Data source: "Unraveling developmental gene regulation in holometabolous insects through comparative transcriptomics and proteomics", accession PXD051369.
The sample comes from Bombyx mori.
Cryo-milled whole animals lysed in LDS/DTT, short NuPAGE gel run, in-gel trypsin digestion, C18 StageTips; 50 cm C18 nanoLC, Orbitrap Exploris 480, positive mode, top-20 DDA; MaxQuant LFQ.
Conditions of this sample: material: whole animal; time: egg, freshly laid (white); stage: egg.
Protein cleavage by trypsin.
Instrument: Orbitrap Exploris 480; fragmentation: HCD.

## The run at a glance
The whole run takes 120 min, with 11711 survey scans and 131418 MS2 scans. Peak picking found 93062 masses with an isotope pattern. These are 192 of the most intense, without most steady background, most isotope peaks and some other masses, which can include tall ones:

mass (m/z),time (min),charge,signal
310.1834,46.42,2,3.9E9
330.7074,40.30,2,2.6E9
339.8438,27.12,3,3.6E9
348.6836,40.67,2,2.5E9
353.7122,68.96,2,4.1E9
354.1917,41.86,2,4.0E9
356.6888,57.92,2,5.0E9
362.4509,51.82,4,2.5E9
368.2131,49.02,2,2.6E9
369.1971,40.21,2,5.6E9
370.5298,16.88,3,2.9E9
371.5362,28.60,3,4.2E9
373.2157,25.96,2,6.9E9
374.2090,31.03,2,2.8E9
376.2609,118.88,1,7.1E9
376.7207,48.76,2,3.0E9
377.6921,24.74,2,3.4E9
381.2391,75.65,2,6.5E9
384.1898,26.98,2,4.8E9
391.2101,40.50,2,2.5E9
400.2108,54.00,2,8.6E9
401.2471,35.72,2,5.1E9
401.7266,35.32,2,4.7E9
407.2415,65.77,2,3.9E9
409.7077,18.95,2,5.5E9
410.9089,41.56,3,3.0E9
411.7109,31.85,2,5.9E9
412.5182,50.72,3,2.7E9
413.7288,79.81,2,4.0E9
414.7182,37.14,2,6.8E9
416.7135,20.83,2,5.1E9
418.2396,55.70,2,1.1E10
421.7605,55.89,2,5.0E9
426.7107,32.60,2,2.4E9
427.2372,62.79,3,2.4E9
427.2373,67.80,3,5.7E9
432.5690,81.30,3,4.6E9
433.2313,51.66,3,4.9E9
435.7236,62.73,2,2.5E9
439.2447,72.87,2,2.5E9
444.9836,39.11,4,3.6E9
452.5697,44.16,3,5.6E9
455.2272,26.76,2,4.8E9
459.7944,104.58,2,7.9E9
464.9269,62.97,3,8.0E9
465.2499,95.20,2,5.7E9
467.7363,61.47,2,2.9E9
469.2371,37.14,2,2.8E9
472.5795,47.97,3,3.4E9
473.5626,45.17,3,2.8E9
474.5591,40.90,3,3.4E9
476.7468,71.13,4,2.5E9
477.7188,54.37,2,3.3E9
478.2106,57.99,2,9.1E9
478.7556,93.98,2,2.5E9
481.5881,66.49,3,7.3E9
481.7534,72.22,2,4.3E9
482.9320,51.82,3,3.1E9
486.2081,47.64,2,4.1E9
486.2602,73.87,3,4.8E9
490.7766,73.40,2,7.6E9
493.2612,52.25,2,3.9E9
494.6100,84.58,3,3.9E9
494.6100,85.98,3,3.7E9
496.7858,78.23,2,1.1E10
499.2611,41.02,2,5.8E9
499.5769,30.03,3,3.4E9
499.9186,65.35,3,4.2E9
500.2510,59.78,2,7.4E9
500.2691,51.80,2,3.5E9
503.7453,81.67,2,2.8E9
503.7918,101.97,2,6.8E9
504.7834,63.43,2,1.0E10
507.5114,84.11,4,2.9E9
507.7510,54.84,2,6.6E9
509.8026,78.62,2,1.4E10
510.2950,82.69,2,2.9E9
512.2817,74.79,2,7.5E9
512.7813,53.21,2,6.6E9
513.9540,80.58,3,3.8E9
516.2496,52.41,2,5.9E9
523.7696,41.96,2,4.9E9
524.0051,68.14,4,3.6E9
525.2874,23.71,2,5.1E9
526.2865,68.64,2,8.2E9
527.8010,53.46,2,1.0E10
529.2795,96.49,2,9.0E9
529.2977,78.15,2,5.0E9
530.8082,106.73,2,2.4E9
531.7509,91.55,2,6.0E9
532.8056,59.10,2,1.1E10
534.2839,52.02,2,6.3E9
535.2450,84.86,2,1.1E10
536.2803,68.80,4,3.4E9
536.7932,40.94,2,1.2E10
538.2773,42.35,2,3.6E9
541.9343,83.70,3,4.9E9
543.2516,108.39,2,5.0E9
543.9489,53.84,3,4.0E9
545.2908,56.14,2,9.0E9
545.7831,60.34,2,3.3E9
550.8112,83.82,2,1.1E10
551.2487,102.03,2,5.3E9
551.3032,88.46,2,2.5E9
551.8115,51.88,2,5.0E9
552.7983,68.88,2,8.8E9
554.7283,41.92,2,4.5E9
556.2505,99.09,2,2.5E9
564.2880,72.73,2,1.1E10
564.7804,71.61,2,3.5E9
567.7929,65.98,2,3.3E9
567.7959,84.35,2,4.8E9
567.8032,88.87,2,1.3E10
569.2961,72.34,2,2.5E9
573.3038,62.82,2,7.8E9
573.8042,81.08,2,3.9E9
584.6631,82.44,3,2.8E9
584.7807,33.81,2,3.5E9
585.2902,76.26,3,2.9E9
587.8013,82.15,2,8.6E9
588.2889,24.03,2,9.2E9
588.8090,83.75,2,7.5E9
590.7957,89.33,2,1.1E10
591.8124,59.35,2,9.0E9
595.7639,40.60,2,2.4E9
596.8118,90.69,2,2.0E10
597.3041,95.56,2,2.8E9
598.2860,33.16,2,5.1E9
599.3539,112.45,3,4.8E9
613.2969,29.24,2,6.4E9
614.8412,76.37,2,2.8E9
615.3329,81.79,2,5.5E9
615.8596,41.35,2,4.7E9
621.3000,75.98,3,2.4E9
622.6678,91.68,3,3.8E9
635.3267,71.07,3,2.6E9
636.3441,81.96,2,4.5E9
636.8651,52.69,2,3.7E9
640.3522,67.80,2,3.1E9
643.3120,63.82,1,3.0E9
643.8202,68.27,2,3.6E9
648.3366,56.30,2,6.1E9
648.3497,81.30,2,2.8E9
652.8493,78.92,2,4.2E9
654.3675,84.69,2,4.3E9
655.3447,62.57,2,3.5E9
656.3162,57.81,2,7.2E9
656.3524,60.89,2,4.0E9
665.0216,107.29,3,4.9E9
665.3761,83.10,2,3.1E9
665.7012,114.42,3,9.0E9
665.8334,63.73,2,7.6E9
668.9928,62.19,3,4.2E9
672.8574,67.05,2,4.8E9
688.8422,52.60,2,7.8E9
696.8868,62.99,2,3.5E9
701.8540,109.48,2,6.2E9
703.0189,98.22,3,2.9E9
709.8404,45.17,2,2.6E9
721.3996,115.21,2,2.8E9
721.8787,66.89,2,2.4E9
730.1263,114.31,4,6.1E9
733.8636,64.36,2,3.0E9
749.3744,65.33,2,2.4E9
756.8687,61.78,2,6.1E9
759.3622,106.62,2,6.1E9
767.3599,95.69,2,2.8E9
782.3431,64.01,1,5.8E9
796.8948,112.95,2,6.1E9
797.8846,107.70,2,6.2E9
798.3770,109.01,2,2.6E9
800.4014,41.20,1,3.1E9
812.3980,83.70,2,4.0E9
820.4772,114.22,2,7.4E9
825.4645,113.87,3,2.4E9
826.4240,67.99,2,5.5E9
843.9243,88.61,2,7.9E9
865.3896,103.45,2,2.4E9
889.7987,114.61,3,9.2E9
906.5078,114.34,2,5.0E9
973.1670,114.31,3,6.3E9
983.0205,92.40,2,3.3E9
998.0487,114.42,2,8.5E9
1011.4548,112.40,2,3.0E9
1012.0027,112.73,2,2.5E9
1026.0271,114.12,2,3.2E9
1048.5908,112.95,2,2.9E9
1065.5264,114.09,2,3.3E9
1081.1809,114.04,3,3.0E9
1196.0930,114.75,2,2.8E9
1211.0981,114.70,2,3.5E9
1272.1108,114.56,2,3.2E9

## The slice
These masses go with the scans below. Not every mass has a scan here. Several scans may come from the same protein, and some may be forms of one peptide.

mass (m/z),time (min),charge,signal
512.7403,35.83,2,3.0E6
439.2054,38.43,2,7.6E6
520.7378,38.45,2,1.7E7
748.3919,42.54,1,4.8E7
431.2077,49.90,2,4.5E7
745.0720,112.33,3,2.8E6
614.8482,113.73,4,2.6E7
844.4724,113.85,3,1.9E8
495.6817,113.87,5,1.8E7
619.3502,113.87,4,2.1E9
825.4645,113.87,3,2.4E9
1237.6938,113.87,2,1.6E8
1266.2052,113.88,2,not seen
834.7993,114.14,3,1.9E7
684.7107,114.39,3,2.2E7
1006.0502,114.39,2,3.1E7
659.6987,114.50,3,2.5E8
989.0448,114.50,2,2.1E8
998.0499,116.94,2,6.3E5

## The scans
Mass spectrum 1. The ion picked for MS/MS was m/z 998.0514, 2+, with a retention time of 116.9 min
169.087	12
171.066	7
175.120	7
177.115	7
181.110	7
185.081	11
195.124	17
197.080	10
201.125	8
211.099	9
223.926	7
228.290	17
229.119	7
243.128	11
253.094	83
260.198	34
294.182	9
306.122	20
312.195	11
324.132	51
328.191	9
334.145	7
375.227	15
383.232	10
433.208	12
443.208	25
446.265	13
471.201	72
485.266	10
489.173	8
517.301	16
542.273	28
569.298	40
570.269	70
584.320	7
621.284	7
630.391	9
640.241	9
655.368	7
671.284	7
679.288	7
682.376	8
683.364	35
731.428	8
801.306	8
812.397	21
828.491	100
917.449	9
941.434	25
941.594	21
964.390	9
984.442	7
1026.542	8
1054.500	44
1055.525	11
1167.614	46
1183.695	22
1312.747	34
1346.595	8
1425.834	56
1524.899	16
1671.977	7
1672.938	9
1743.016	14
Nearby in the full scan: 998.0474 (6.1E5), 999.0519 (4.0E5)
Peak identities: {"260.20": "y2+", "375.23": "y3+", "446.27": "y4+", "517.30": "y5+", "630.39": "y6+", "731.43": "y7+", "828.49": "y8+", "1183.70": "y11+", "1312.75": "y12+", "1425.83": "y13+", "1524.90": "y14+", "1671.98": "y15+", "1743.02": "y16+", "253.09": "b2+", "324.13": "b3+", "471.20": "b4+", "570.27": "b5+", "683.36": "b6+", "812.40": "b7+", "941.43": "b8+", "1167.61": "b10+", "584.32": "b10++", "306.12": "b3-H2O+", "443.21": "a4+", "542.27": "a5+", "201.13": "DL-CO internal", "229.12": "DL internal", "294.18": "LPT-H2O internal", "312.20": "LPT internal", "334.15": "DAF internal", "383.23": "PTLA internal", "433.21": "DAFV internal", "485.27": "LEEI internal", "569.30": "PTLAAD internal"}
Match: HDAFVLEEILPTLAADLK (99%)
Source protein: Vitellogenin (VG, Q27309)

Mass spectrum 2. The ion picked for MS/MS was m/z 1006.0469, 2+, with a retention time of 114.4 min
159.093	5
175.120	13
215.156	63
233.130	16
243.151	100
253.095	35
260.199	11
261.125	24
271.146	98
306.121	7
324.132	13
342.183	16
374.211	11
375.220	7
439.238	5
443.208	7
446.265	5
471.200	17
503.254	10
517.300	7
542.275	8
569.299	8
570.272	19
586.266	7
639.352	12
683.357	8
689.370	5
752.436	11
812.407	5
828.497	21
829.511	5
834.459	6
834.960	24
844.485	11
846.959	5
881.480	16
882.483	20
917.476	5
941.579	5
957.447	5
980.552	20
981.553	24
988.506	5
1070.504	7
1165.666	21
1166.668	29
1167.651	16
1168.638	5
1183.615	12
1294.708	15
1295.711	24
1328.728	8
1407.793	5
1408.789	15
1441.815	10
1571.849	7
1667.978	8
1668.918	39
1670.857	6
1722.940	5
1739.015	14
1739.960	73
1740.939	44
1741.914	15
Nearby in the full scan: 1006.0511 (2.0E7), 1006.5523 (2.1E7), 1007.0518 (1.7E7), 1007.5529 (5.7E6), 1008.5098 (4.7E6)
Peak identities: none made
Match: no peptide assigned

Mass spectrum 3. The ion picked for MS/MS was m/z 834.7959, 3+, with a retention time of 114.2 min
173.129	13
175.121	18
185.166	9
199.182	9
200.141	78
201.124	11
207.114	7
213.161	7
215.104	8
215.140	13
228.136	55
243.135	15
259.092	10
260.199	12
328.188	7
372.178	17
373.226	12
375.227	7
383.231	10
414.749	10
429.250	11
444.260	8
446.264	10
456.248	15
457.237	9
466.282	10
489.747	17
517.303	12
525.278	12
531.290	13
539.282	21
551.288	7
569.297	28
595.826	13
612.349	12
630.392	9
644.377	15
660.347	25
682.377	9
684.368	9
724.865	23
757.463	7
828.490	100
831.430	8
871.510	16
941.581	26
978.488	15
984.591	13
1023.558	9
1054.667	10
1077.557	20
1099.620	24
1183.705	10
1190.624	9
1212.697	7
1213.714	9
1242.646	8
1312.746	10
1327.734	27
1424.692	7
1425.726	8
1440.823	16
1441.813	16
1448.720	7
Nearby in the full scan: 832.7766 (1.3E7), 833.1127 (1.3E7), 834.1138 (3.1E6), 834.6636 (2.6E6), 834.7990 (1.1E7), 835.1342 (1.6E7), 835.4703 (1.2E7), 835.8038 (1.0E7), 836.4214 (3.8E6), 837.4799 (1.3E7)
Peak identities: {"260.20": "y2+", "375.23": "y3+", "446.26": "y4+", "517.30": "y5+", "630.39": "y6+", "828.49": "y8+", "414.75": "y8++", "941.58": "y9+", "1054.67": "y10+", "1183.71": "y11+", "1312.75": "y12+", "215.14": "b2+", "978.49": "b8+", "489.75": "b8++", "1077.56": "b9+", "539.28": "b9++", "595.83": "b10++", "660.35": "b11++", "1448.72": "b12+", "724.87": "b12++", "372.18": "b6-NH3++", "383.23": "PTLA internal", "569.30": "PTLAAD internal"}
Match: LTHK[Formyl]HDAFVLEEILPTLAADLK (40%); or [Formyl]-LTHKHDAFVLEEILPTLAADLK (35%); or LT[Formyl]HKHDAFVLEEILPTLAADLK (10%)
Source protein: Vitellogenin (VG, Q27309)

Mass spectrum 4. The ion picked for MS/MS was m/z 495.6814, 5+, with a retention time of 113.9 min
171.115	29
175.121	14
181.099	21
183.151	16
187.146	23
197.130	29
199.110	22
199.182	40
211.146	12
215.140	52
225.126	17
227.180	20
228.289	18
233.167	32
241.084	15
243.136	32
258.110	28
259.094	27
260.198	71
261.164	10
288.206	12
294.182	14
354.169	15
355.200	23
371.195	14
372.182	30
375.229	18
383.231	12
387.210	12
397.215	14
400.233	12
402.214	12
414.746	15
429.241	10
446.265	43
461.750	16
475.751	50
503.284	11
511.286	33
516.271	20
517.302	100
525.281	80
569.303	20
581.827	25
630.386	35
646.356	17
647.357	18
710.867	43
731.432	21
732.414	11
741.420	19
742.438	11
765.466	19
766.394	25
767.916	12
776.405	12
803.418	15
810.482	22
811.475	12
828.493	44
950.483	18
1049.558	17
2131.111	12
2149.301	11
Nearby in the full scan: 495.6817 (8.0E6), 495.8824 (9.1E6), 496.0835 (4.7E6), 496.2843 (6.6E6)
Relative to scan 1, the neutral mass is about 479.28 Da heavier. The peaks in common include that scan's y2+, y3+, y4+, y5+, y6+, y7+ and y8+. Moved by the same mass: scan 1's b3+ to 803.42 (b7+ here), b4+ to 950.48 (b8+ here), b5+ to 1049.56 (b9+ here).
Peak identities: {"260.20": "y2+", "375.23": "y3+", "446.27": "y4+", "517.30": "y5+", "630.39": "y6+", "731.43": "y7+", "828.49": "y8+", "414.75": "y8++", "215.14": "b2+", "803.42": "b7+", "402.21": "b7++", "950.48": "b8+", "475.75": "b8++", "1049.56": "b9+", "525.28": "b9++", "581.83": "b10++", "646.36": "b11++", "710.87": "b12++", "429.24": "y4-NH3+", "810.48": "y8-H2O+", "811.48": "y8-NH3+", "197.13": "b2-H2O+", "516.27": "b9-H2O++", "187.15": "a2+", "171.12": "PT-CO internal", "181.10": "PT-H2O internal", "183.15": "LP-CO internal", "199.11": "PT internal", "211.15": "LP internal", "225.13": "LE-H2O internal", "241.08": "EE-H2O internal", "243.14": "LE internal", "258.11": "AAD internal", "259.09": "EE internal", "354.17": "LEE-H2O internal", "371.20": "LAAD internal", "372.18": "LEE internal", "383.23": "PTLA internal"}
Match: LTHKHDAFVLEEILPTLAADLK (99%)
Source protein: Vitellogenin (VG, Q27309)

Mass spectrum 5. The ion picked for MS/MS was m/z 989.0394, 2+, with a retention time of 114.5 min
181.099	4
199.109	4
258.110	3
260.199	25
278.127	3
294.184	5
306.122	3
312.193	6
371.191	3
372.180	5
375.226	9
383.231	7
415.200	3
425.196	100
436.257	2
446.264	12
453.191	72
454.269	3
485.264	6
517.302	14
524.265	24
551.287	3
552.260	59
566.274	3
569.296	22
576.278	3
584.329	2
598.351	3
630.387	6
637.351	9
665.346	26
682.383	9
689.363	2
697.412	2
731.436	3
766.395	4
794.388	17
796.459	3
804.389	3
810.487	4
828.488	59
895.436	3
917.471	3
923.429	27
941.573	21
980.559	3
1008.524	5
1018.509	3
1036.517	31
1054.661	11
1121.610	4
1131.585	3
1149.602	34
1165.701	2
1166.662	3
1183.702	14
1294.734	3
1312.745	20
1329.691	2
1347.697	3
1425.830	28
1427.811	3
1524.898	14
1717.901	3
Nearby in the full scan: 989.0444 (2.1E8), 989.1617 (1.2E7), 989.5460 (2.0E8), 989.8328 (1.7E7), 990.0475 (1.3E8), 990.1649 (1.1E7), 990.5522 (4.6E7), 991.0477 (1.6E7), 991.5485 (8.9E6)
Against scan 1, the neutral mass is about 18.02 Da lighter. Recurring here: that scan's y5+, y6+, y7+, y8+, y11+, y12+, y13+ and y14+. Shifted by that mass: scan 1's b6+ to 665.35, b7+ to 794.39, b8+ to 923.43, b10+ to 1149.60.
Peak identities: {"260.20": "y2+", "375.23": "y3+", "446.26": "y4+", "517.30": "y5+", "630.39": "y6+", "731.44": "y7+", "828.49": "y8+", "941.57": "y9+", "1054.66": "y10+", "1183.70": "y11+", "1312.75": "y12+", "1425.83": "y13+", "1524.90": "y14+", "306.12": "b3+", "453.19": "b4+", "552.26": "b5+", "665.35": "b6+", "794.39": "b7+", "923.43": "b8+", "1036.52": "b9+", "1149.60": "b10+", "1347.70": "b12+", "1717.90": "b16+", "1165.70": "y11-H2O+", "1294.73": "y12-H2O+", "1018.51": "b9-H2O+", "1131.59": "b10-H2O+", "1329.69": "b12-H2O+", "278.13": "a3+", "425.20": "a4+", "524.27": "a5+", "637.35": "a6+", "766.40": "a7+", "895.44": "a8+", "1008.52": "a9+", "1121.61": "a10+", "181.10": "PT-H2O internal", "199.11": "PT internal", "258.11": "AAD internal", "294.18": "LPT-H2O internal", "312.19": "LPT internal", "372.18": "LEE internal", "383.23": "PTLA internal", "415.20": "D[Dehydrated]AFV internal", "454.27": "PTLAA internal", "485.26": "LEEI internal", "569.30": "PTLAAD internal"}
Match: HD[Dehydrated]AFVLEEILPTLAADLK (85%)
Source protein: Vitellogenin (VG, Q27309)

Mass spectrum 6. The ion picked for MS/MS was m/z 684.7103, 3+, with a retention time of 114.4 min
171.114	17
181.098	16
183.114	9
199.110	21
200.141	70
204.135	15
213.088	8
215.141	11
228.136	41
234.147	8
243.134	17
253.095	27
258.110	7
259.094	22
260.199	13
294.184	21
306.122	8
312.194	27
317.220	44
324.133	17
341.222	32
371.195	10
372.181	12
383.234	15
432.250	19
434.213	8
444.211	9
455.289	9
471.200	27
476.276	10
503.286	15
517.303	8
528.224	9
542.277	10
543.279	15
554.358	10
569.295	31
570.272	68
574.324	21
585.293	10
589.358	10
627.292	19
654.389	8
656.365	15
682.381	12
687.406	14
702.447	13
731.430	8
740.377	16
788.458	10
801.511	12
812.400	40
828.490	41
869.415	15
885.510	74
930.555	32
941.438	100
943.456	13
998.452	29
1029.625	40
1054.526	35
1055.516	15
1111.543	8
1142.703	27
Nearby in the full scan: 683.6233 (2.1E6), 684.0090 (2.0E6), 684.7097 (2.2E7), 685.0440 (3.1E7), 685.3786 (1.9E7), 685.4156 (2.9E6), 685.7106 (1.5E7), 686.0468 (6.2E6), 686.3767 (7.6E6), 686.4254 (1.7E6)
Relative to scan 1, the neutral mass is about 57.02 Da heavier. Shared peaks include that scan's b2+, b3+, b4+, b5+, b7+ and b8+. Moved by the same mass: scan 1's y2+ to 317.22, y3+ to 432.25, y4+ to 503.29, y5+ to 574.32, y6+ to 687.41.
Peak identities: {"204.14": "y1+", "317.22": "y2+", "432.25": "y3+", "503.29": "y4+", "574.32": "y5+", "687.41": "y6+", "788.46": "y7+", "885.51": "y8+", "253.10": "b2+", "324.13": "b3+", "471.20": "b4+", "570.27": "b5+", "812.40": "b7+", "941.44": "b8+", "1054.53": "b9+", "306.12": "b3-H2O+", "542.28": "a5+", "258.11": "AAD internal", "294.18": "LPT-H2O internal", "312.19": "LPT internal", "371.20": "LAAD internal", "372.18": "LEE internal", "383.23": "PTLA internal", "569.30": "PTLAAD internal"}
Match: HDAFVLEEILPTLAADLK[Carbamidomethyl] (75%)
Source protein: Vitellogenin (VG, Q27309), if the peptide is right

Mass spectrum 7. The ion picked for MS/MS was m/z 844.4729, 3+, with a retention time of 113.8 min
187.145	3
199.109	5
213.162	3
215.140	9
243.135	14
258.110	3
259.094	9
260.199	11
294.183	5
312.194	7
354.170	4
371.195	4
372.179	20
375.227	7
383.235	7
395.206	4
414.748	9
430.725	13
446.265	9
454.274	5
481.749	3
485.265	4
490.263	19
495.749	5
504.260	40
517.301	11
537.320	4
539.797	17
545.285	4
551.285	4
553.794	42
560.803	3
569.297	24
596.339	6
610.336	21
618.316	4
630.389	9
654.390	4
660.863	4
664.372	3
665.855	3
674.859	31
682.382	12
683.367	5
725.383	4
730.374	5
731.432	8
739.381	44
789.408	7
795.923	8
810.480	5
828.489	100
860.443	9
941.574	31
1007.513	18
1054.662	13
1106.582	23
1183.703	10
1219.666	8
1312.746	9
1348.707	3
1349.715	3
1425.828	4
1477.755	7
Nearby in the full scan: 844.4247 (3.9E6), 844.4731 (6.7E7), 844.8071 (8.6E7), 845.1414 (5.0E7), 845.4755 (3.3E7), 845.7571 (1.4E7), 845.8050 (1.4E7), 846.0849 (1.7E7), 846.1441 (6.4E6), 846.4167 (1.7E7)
Peak identities: {"260.20": "y2+", "375.23": "y3+", "446.27": "y4+", "517.30": "y5+", "630.39": "y6+", "731.43": "y7+", "828.49": "y8+", "414.75": "y8++", "941.57": "y9+", "1054.66": "y10+", "1183.70": "y11+", "1312.75": "y12+", "1425.83": "y13+", "215.14": "b2+", "537.32": "b4+", "789.41": "b6+", "395.21": "b6++", "860.44": "b7+", "430.73": "b7++", "1007.51": "b8+", "504.26": "b8++", "1106.58": "b9+", "553.79": "b9++", "1219.67": "b10+", "610.34": "b10++", "1348.71": "b11+", "674.86": "b11++", "1477.76": "b12+", "739.38": "b12++", "795.92": "b13++", "810.48": "y8-H2O+", "495.75": "b8-NH3++", "545.29": "b9-NH3++", "665.86": "b11-H2O++", "730.37": "b12-H2O++", "187.15": "a2+", "199.11": "PT internal", "213.16": "VL internal", "243.14": "LE internal", "258.11": "AAD internal", "259.09": "EE internal", "294.18": "LPT-H2O internal", "312.19": "LPT internal", "354.17": "LEE-H2O internal", "371.20": "LAAD internal", "372.18": "LEE internal", "383.24": "PTLA internal", "485.27": "LEEI internal", "569.30": "PTLAAD internal", "1349.72": "b11+ iso1"}
Match: LTHK[Carbamidomethyl]HDAFVLEEILPTLAADLK (40%); or LTH[Carbamidomethyl]KHDAFVLEEILPTLAADLK (25%)
Source protein: Vitellogenin (VG, Q27309), if the peptide is right

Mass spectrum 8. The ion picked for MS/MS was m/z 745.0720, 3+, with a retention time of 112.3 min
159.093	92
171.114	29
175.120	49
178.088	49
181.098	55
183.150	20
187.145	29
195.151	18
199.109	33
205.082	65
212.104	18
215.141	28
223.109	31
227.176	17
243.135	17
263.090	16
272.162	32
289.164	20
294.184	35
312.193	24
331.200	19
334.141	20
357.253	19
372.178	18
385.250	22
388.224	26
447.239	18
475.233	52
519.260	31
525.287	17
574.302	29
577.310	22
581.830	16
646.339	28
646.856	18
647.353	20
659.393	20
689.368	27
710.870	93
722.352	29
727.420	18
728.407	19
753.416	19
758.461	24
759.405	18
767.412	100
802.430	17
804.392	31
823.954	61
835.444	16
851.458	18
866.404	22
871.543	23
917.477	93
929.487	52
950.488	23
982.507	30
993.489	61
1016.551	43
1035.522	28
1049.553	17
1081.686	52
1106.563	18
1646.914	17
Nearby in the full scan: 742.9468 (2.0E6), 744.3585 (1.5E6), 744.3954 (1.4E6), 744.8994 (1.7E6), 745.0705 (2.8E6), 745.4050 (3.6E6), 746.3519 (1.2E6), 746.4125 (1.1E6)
Against scan 4, the neutral mass is about 241.18 Da lighter. Recurring here: scan 4's b2+, b8+, b9+, b9++, b10++ and b12++. Moved by the same mass: that scan's y4+ to 205.08 (y2+ here).
Peak identities: {"205.08": "y2+", "215.14": "b2+", "950.49": "b8+", "1049.55": "b9+", "525.29": "b9++", "581.83": "b10++", "646.34": "b11++", "710.87": "b12++", "767.41": "b13++", "1646.91": "b14+", "823.95": "b14++", "187.15": "a2+", "294.18": "LPT-H2O internal", "312.19": "LPT internal", "334.14": "DAF internal", "372.18": "LEE internal"}
Match: LTHKHDAFVLEEILPTLAAD (90%)
Source protein: Vitellogenin (VG, Q27309)

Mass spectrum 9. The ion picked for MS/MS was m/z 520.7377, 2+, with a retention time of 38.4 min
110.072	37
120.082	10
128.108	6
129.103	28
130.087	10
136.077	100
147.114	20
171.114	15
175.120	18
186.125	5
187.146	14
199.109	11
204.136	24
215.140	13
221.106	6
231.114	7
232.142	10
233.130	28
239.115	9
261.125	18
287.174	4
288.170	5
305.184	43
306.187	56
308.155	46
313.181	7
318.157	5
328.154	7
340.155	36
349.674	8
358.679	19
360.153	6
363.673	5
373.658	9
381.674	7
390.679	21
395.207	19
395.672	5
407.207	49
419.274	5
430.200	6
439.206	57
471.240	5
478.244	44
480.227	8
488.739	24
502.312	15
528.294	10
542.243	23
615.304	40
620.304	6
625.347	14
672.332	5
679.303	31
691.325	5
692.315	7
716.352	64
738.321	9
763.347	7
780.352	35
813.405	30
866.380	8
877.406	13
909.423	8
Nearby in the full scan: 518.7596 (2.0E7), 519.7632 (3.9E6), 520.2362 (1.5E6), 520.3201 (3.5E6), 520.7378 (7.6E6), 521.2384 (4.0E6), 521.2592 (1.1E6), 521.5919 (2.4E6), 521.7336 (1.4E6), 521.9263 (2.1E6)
Peak identities: {"175.12": "y1+", "232.14": "y2+", "395.21": "y3+", "542.24": "y4+", "679.30": "y5+", "340.16": "y5++", "780.35": "y6+", "390.68": "y6++", "877.41": "y7+", "439.21": "y7++", "261.13": "b2+", "478.24": "y4-CH4SO+", "615.30": "y5-CH4SO+", "308.16": "y5-CH4SO++", "716.35": "y6-CH4SO+", "358.68": "y6-CH4SO++", "381.67": "y6-H2O++", "813.41": "y7-CH4SO+", "407.21": "y7-CH4SO++", "430.20": "y7-H2O++", "233.13": "a2+", "488.74": "prec-CH4SO++", "110.07": "imm(H)", "136.08": "imm(Y)"}
Match: YPTHM[Oxidation]YGR (99%)
Source protein: Vitellogenin (VG, Q27309)

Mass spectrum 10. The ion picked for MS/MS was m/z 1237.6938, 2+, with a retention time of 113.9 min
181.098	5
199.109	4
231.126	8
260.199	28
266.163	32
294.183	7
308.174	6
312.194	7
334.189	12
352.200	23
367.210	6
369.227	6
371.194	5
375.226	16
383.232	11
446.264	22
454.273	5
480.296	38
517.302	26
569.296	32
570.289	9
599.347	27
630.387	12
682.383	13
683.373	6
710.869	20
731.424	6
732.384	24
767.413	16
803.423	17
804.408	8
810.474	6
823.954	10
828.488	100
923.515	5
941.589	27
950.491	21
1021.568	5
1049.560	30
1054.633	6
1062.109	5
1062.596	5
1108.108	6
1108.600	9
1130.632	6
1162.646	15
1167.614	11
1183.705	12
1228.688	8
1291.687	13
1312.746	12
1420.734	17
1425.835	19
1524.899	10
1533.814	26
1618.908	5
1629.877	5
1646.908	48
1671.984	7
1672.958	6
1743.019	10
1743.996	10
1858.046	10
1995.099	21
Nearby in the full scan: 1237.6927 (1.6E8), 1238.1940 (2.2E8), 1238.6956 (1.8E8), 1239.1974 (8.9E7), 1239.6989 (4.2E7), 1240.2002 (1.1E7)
The same neutral mass as scan 4, in a different charge state and at about the same time. The peaks in common include that scan's b9+, b12++, y2+, y3+, y4+, y5+, y6+ and y8+.
Peak identities: {"260.20": "y2+", "375.23": "y3+", "446.26": "y4+", "517.30": "y5+", "630.39": "y6+", "828.49": "y8+", "1183.71": "y11+", "1312.75": "y12+", "1425.84": "y13+", "1524.90": "y14+", "1671.98": "y15+", "1743.02": "y16+", "1858.05": "y17+", "1995.10": "y18+", "1062.11": "y19++", "1130.63": "y20++", "352.20": "b3+", "480.30": "b4+", "732.38": "b6+", "803.42": "b7+", "950.49": "b8+", "1049.56": "b9+", "1162.65": "b10+", "1291.69": "b11+", "1420.73": "b12+", "710.87": "b12++", "1533.81": "b13+", "767.41": "b13++", "1646.91": "b14+", "823.95": "b14++", "1108.11": "b20++", "810.47": "y8-H2O+", "334.19": "b3-H2O+", "599.35": "b5-H2O+", "1629.88": "b14-NH3+", "1021.57": "a9+", "1618.91": "a14+", "1228.69": "prec-H2O++", "181.10": "PT-H2O internal", "199.11": "PT internal", "266.16": "HK internal", "294.18": "LPT-H2O internal", "312.19": "LPT internal", "367.21": "THK internal", "371.19": "LAAD internal", "383.23": "PTLA internal", "569.30": "PTLAAD internal"}
Match: LTHKHDAFVLEEILPTLAADLK (99%)
Source protein: Vitellogenin (VG, Q27309)

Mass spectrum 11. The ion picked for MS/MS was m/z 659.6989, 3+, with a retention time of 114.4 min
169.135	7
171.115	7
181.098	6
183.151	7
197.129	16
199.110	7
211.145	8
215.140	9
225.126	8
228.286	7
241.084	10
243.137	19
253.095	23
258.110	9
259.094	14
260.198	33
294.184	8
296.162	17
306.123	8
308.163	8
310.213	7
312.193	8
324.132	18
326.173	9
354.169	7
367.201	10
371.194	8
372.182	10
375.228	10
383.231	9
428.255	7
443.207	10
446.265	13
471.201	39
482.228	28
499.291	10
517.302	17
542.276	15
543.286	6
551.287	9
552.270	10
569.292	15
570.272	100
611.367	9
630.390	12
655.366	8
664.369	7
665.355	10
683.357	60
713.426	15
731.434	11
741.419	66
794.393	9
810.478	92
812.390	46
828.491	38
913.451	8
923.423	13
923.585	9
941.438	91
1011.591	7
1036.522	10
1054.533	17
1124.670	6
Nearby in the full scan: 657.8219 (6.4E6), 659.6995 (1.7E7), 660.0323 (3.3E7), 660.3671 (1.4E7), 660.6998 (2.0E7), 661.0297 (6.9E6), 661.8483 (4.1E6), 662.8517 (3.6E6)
Peak identities: none made
Match: unassigned

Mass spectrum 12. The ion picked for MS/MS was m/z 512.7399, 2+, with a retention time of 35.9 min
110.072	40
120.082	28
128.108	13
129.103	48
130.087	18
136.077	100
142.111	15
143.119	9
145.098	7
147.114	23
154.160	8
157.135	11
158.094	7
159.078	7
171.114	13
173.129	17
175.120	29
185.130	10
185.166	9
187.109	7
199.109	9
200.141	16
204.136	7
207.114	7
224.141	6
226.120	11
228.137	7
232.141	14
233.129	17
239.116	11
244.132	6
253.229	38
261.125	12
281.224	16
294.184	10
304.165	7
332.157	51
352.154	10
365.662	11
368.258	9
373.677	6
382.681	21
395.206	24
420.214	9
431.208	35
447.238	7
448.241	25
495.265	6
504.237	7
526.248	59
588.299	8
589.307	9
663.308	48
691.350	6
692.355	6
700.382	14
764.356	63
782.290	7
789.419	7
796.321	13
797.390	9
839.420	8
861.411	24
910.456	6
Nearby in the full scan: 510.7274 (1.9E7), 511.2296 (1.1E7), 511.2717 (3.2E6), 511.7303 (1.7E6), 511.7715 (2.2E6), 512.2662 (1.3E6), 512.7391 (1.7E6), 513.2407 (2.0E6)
Compared with scan 9, the neutral mass is about 16.00 Da lighter. The peaks in common include scan 9's b2+, y1+, y2+ and y3+. Shifted by that mass, divided by the ion's charge: scan 9's y4+ to 526.25, y5+ to 663.31, y5++ to 332.16, y6+ to 764.36, y6++ to 382.68.
Peak identities: {"175.12": "y1+", "232.14": "y2+", "395.21": "y3+", "526.25": "y4+", "663.31": "y5+", "332.16": "y5++", "764.36": "y6+", "382.68": "y6++", "861.41": "y7+", "431.21": "y7++", "261.13": "b2+", "158.09": "y1-NH3+", "373.68": "y6-H2O++", "233.13": "a2+", "171.11": "PT-CO internal", "199.11": "PT internal", "239.12": "TH internal", "110.07": "imm(H)", "136.08": "imm(Y)"}
Match: YPTHMYGR (99%)
Source protein: Vitellogenin (VG, Q27309)

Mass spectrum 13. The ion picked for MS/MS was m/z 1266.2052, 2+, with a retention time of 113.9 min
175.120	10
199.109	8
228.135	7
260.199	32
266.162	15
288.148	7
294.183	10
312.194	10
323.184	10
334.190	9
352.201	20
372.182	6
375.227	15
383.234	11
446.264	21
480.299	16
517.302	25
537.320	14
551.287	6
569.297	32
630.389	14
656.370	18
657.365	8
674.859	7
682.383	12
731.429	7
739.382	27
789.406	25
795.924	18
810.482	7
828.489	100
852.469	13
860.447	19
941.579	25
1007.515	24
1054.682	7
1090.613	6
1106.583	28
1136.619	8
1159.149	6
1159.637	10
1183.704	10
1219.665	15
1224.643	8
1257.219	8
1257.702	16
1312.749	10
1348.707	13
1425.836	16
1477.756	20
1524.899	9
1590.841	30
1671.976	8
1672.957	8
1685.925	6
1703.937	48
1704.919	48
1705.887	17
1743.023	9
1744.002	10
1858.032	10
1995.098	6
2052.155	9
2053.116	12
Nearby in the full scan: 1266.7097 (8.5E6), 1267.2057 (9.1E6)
Compared with scan 10, this peptide measures about 57.02 Da heavier. Shared peaks include that scan's y11+, y12+, y13+, y14+, y15+, y16+, y17+ and y18+. Shifted by that mass: that scan's b4+ to 537.32, b6+ to 789.41, b7+ to 860.45, b8+ to 1007.52, b9+ to 1106.58.
Peak identities: {"260.20": "y2+", "375.23": "y3+", "446.26": "y4+", "517.30": "y5+", "630.39": "y6+", "731.43": "y7+", "828.49": "y8+", "941.58": "y9+", "1183.70": "y11+", "1312.75": "y12+", "1425.84": "y13+", "1524.90": "y14+", "1671.98": "y15+", "1743.02": "y16+", "1858.03": "y17+", "1995.10": "y18+", "1090.61": "y19++", "1159.15": "y20++", "352.20": "b3+", "537.32": "b4+", "789.41": "b6+", "860.45": "b7+", "1007.52": "b8+", "1106.58": "b9+", "1219.67": "b10+", "1348.71": "b11+", "674.86": "b11++", "1477.76": "b12+", "739.38": "b12++", "1590.84": "b13+", "795.92": "b13++", "1703.94": "b14+", "852.47": "b14++", "1136.62": "b20++", "810.48": "y8-H2O+", "334.19": "b3-H2O+", "656.37": "b5-H2O+", "1685.93": "b14-H2O+", "1257.70": "prec-NH3++", "199.11": "PT internal", "294.18": "LPT-H2O internal", "312.19": "LPT internal", "323.18": "HK[Carbamidomethyl] internal", "372.18": "LEE internal", "383.23": "PTLA internal", "569.30": "PTLAAD internal"}
Match: LTHK[Carbamidomethyl]HDAFVLEEILPTLAADLK (85%)
Source protein: Vitellogenin (VG, Q27309)

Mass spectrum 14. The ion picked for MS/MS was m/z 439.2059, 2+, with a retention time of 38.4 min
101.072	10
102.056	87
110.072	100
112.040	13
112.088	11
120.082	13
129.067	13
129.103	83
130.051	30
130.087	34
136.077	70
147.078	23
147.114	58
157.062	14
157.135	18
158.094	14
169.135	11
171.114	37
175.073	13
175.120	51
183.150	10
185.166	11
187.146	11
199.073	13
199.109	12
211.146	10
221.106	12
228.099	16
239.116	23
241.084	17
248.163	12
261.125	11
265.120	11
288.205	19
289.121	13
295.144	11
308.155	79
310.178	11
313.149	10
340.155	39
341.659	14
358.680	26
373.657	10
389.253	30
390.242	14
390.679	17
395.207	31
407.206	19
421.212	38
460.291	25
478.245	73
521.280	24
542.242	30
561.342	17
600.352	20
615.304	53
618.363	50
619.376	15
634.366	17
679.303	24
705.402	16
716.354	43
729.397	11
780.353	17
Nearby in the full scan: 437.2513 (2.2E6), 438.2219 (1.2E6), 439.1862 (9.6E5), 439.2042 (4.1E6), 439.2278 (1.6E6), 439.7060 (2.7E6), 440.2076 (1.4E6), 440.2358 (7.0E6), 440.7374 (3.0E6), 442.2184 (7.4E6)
Compared with scan 9, this peptide measures about 163.06 Da lighter. The two peak together, so the shorter may have broken off the longer in the ion source. Shared peaks include scan 9's y1+, y3+, y4+, y5+, y5++, y6+ and y6++.
Peak identities: {"175.12": "y1+", "395.21": "y3+", "542.24": "y4+", "679.30": "y5+", "340.16": "y5++", "780.35": "y6+", "390.68": "y6++", "199.11": "b2+", "158.09": "y1-NH3+", "478.25": "y4-CH4SO+", "615.30": "y5-CH4SO+", "308.16": "y5-CH4SO++", "716.35": "y6-CH4SO+", "358.68": "y6-CH4SO++", "171.11": "a2+", "407.21": "prec-CH4SO++", "110.07": "imm(H)", "112.09": "imm(R-NH3)", "136.08": "imm(Y)"}
Match: PTHM[Oxidation]YGR (99%)
Source protein: Vitellogenin (VG, Q27309)

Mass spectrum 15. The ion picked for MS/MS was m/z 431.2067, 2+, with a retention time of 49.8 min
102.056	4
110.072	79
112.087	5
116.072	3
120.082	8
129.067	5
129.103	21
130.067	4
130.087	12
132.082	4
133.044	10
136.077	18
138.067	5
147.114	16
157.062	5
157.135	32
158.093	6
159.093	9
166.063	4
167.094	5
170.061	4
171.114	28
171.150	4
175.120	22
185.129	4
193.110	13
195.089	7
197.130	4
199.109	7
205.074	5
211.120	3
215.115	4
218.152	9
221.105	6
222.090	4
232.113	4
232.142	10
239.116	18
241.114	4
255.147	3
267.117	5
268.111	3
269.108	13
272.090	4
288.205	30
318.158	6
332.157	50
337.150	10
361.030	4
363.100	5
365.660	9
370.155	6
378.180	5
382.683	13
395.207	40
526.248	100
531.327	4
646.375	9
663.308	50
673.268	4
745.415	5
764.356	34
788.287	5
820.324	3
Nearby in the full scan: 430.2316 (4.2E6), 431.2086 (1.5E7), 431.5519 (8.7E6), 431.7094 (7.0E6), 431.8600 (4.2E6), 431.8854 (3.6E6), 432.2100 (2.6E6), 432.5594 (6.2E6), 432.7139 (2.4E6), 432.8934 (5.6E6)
Relative to scan 14, the neutral mass is about 16.00 Da lighter. The peaks in common include scan 14's b2+, y1+ and y3+. Shifted by that mass, divided by the ion's charge: scan 14's y4+ to 526.25, y5+ to 663.31, y5++ to 332.16, y6+ to 764.36, y6++ to 382.68.
Peak identities: {"175.12": "y1+", "232.14": "y2+", "395.21": "y3+", "526.25": "y4+", "663.31": "y5+", "332.16": "y5++", "764.36": "y6+", "382.68": "y6++", "199.11": "b2+", "158.09": "y1-NH3+", "215.12": "y2-NH3+", "378.18": "y3-NH3+", "318.16": "b3-H2O+", "171.11": "a2+", "211.12": "TH-CO internal", "221.11": "TH-H2O internal", "239.12": "TH internal", "241.11": "HM-CO internal", "269.11": "HM internal", "370.16": "THM internal", "110.07": "imm(H)", "112.09": "imm(R-NH3)", "136.08": "imm(Y)"}
Match: PTHMYGR (99%)
Source protein: Vitellogenin (VG, Q27309)

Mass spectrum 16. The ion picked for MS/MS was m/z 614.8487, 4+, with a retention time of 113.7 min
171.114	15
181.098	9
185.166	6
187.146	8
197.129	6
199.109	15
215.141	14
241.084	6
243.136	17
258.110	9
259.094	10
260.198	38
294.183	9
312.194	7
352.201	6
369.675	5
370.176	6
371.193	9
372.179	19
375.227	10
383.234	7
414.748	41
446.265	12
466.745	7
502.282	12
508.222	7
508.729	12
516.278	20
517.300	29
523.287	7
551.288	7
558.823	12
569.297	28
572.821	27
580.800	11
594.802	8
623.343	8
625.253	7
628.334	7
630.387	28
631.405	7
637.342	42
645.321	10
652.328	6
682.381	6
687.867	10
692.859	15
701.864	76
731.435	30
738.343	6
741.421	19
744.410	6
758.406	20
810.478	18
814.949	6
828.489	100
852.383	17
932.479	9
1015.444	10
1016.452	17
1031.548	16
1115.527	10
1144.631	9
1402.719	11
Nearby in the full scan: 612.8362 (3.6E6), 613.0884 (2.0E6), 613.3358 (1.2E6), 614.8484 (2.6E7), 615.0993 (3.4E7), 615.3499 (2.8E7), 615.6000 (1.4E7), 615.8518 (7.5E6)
Relative to scan 4, the neutral mass is about 18.00 Da lighter. The peaks in common include scan 4's y2+, y3+, y4+, y5+, y6+, y7+, y8+ and y8++. Shifted by that mass, divided by the ion's charge: scan 4's b8+ to 932.48, b8++ to 466.75, b9+ to 1031.55, b9++ to 516.28, b10++ to 572.82.
Peak identities: {"260.20": "y2+", "375.23": "y3+", "446.27": "y4+", "517.30": "y5+", "630.39": "y6+", "731.44": "y7+", "828.49": "y8+", "414.75": "y8++", "215.14": "b2+", "352.20": "b3+", "932.48": "b8+", "466.75": "b8++", "1031.55": "b9+", "516.28": "b9++", "1144.63": "b10+", "572.82": "b10++", "637.34": "b11++", "1402.72": "b12+", "701.86": "b12++", "758.41": "b13++", "814.95": "b14++", "810.48": "y8-H2O+", "197.13": "b2-H2O+", "628.33": "b11-H2O++", "692.86": "b12-H2O++", "187.15": "a2+", "171.11": "PT-CO internal", "181.10": "PT-H2O internal", "199.11": "PT internal", "241.08": "EE-H2O internal", "243.14": "LE internal", "258.11": "AAD internal", "259.09": "EE internal", "294.18": "LPT-H2O internal", "312.19": "LPT internal", "371.19": "LAAD internal", "372.18": "LEE internal", "383.23": "PTLA internal", "569.30": "PTLAAD internal"}
Match: LTHKHD[Dehydrated]AFVLEEILPTLAADLK (75%); or LT[Dehydrated]HKHDAFVLEEILPTLAADLK (5%)
Source protein: Vitellogenin (VG, Q27309), if the peptide is right

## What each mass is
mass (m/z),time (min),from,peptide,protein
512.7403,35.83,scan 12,YPTHMYGR,VG
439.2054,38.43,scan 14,PTHM[Oxidation]YGR,VG
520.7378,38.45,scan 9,YPTHM[Oxidation]YGR,VG
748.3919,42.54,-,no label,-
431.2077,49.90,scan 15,PTHMYGR,VG
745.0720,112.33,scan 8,LTHKHDAFVLEEILPTLAAD,VG
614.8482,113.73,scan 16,LTHKHD[Dehydrated]AFVLEEILPTLAADLK (uncertain),"VG, if the peptide is right"
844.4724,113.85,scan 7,LTHK[Carbamidomethyl]HDAFVLEEILPTLAADLK (only a guess),"VG, if the peptide is right"
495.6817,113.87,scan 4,LTHKHDAFVLEEILPTLAADLK,VG
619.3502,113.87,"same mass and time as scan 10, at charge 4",LTHKHDAFVLEEILPTLAADLK,VG
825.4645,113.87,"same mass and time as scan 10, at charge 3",LTHKHDAFVLEEILPTLAADLK,VG
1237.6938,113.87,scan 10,LTHKHDAFVLEEILPTLAADLK,VG
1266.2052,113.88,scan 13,LTHK[Carbamidomethyl]HDAFVLEEILPTLAADLK,VG
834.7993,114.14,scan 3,LTHK[Formyl]HDAFVLEEILPTLAADLK (site uncertain),VG
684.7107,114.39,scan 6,HDAFVLEEILPTLAADLK[Carbamidomethyl] (uncertain),"VG, if the peptide is right"
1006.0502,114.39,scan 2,no label,-
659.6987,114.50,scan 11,no label,-
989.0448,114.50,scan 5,HD[Dehydrated]AFVLEEILPTLAADLK,VG
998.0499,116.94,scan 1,HDAFVLEEILPTLAADLK,VG

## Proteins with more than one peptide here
- Scans 1, 3, 4, 5, 8, 9, 10, 12, 13, 14 and 15: 5 peptides of Vitellogenin (VG, Q27309). These scans cover residues 594-623 of its 1782 residues. Scans 6, 7 and 16 may belong here too.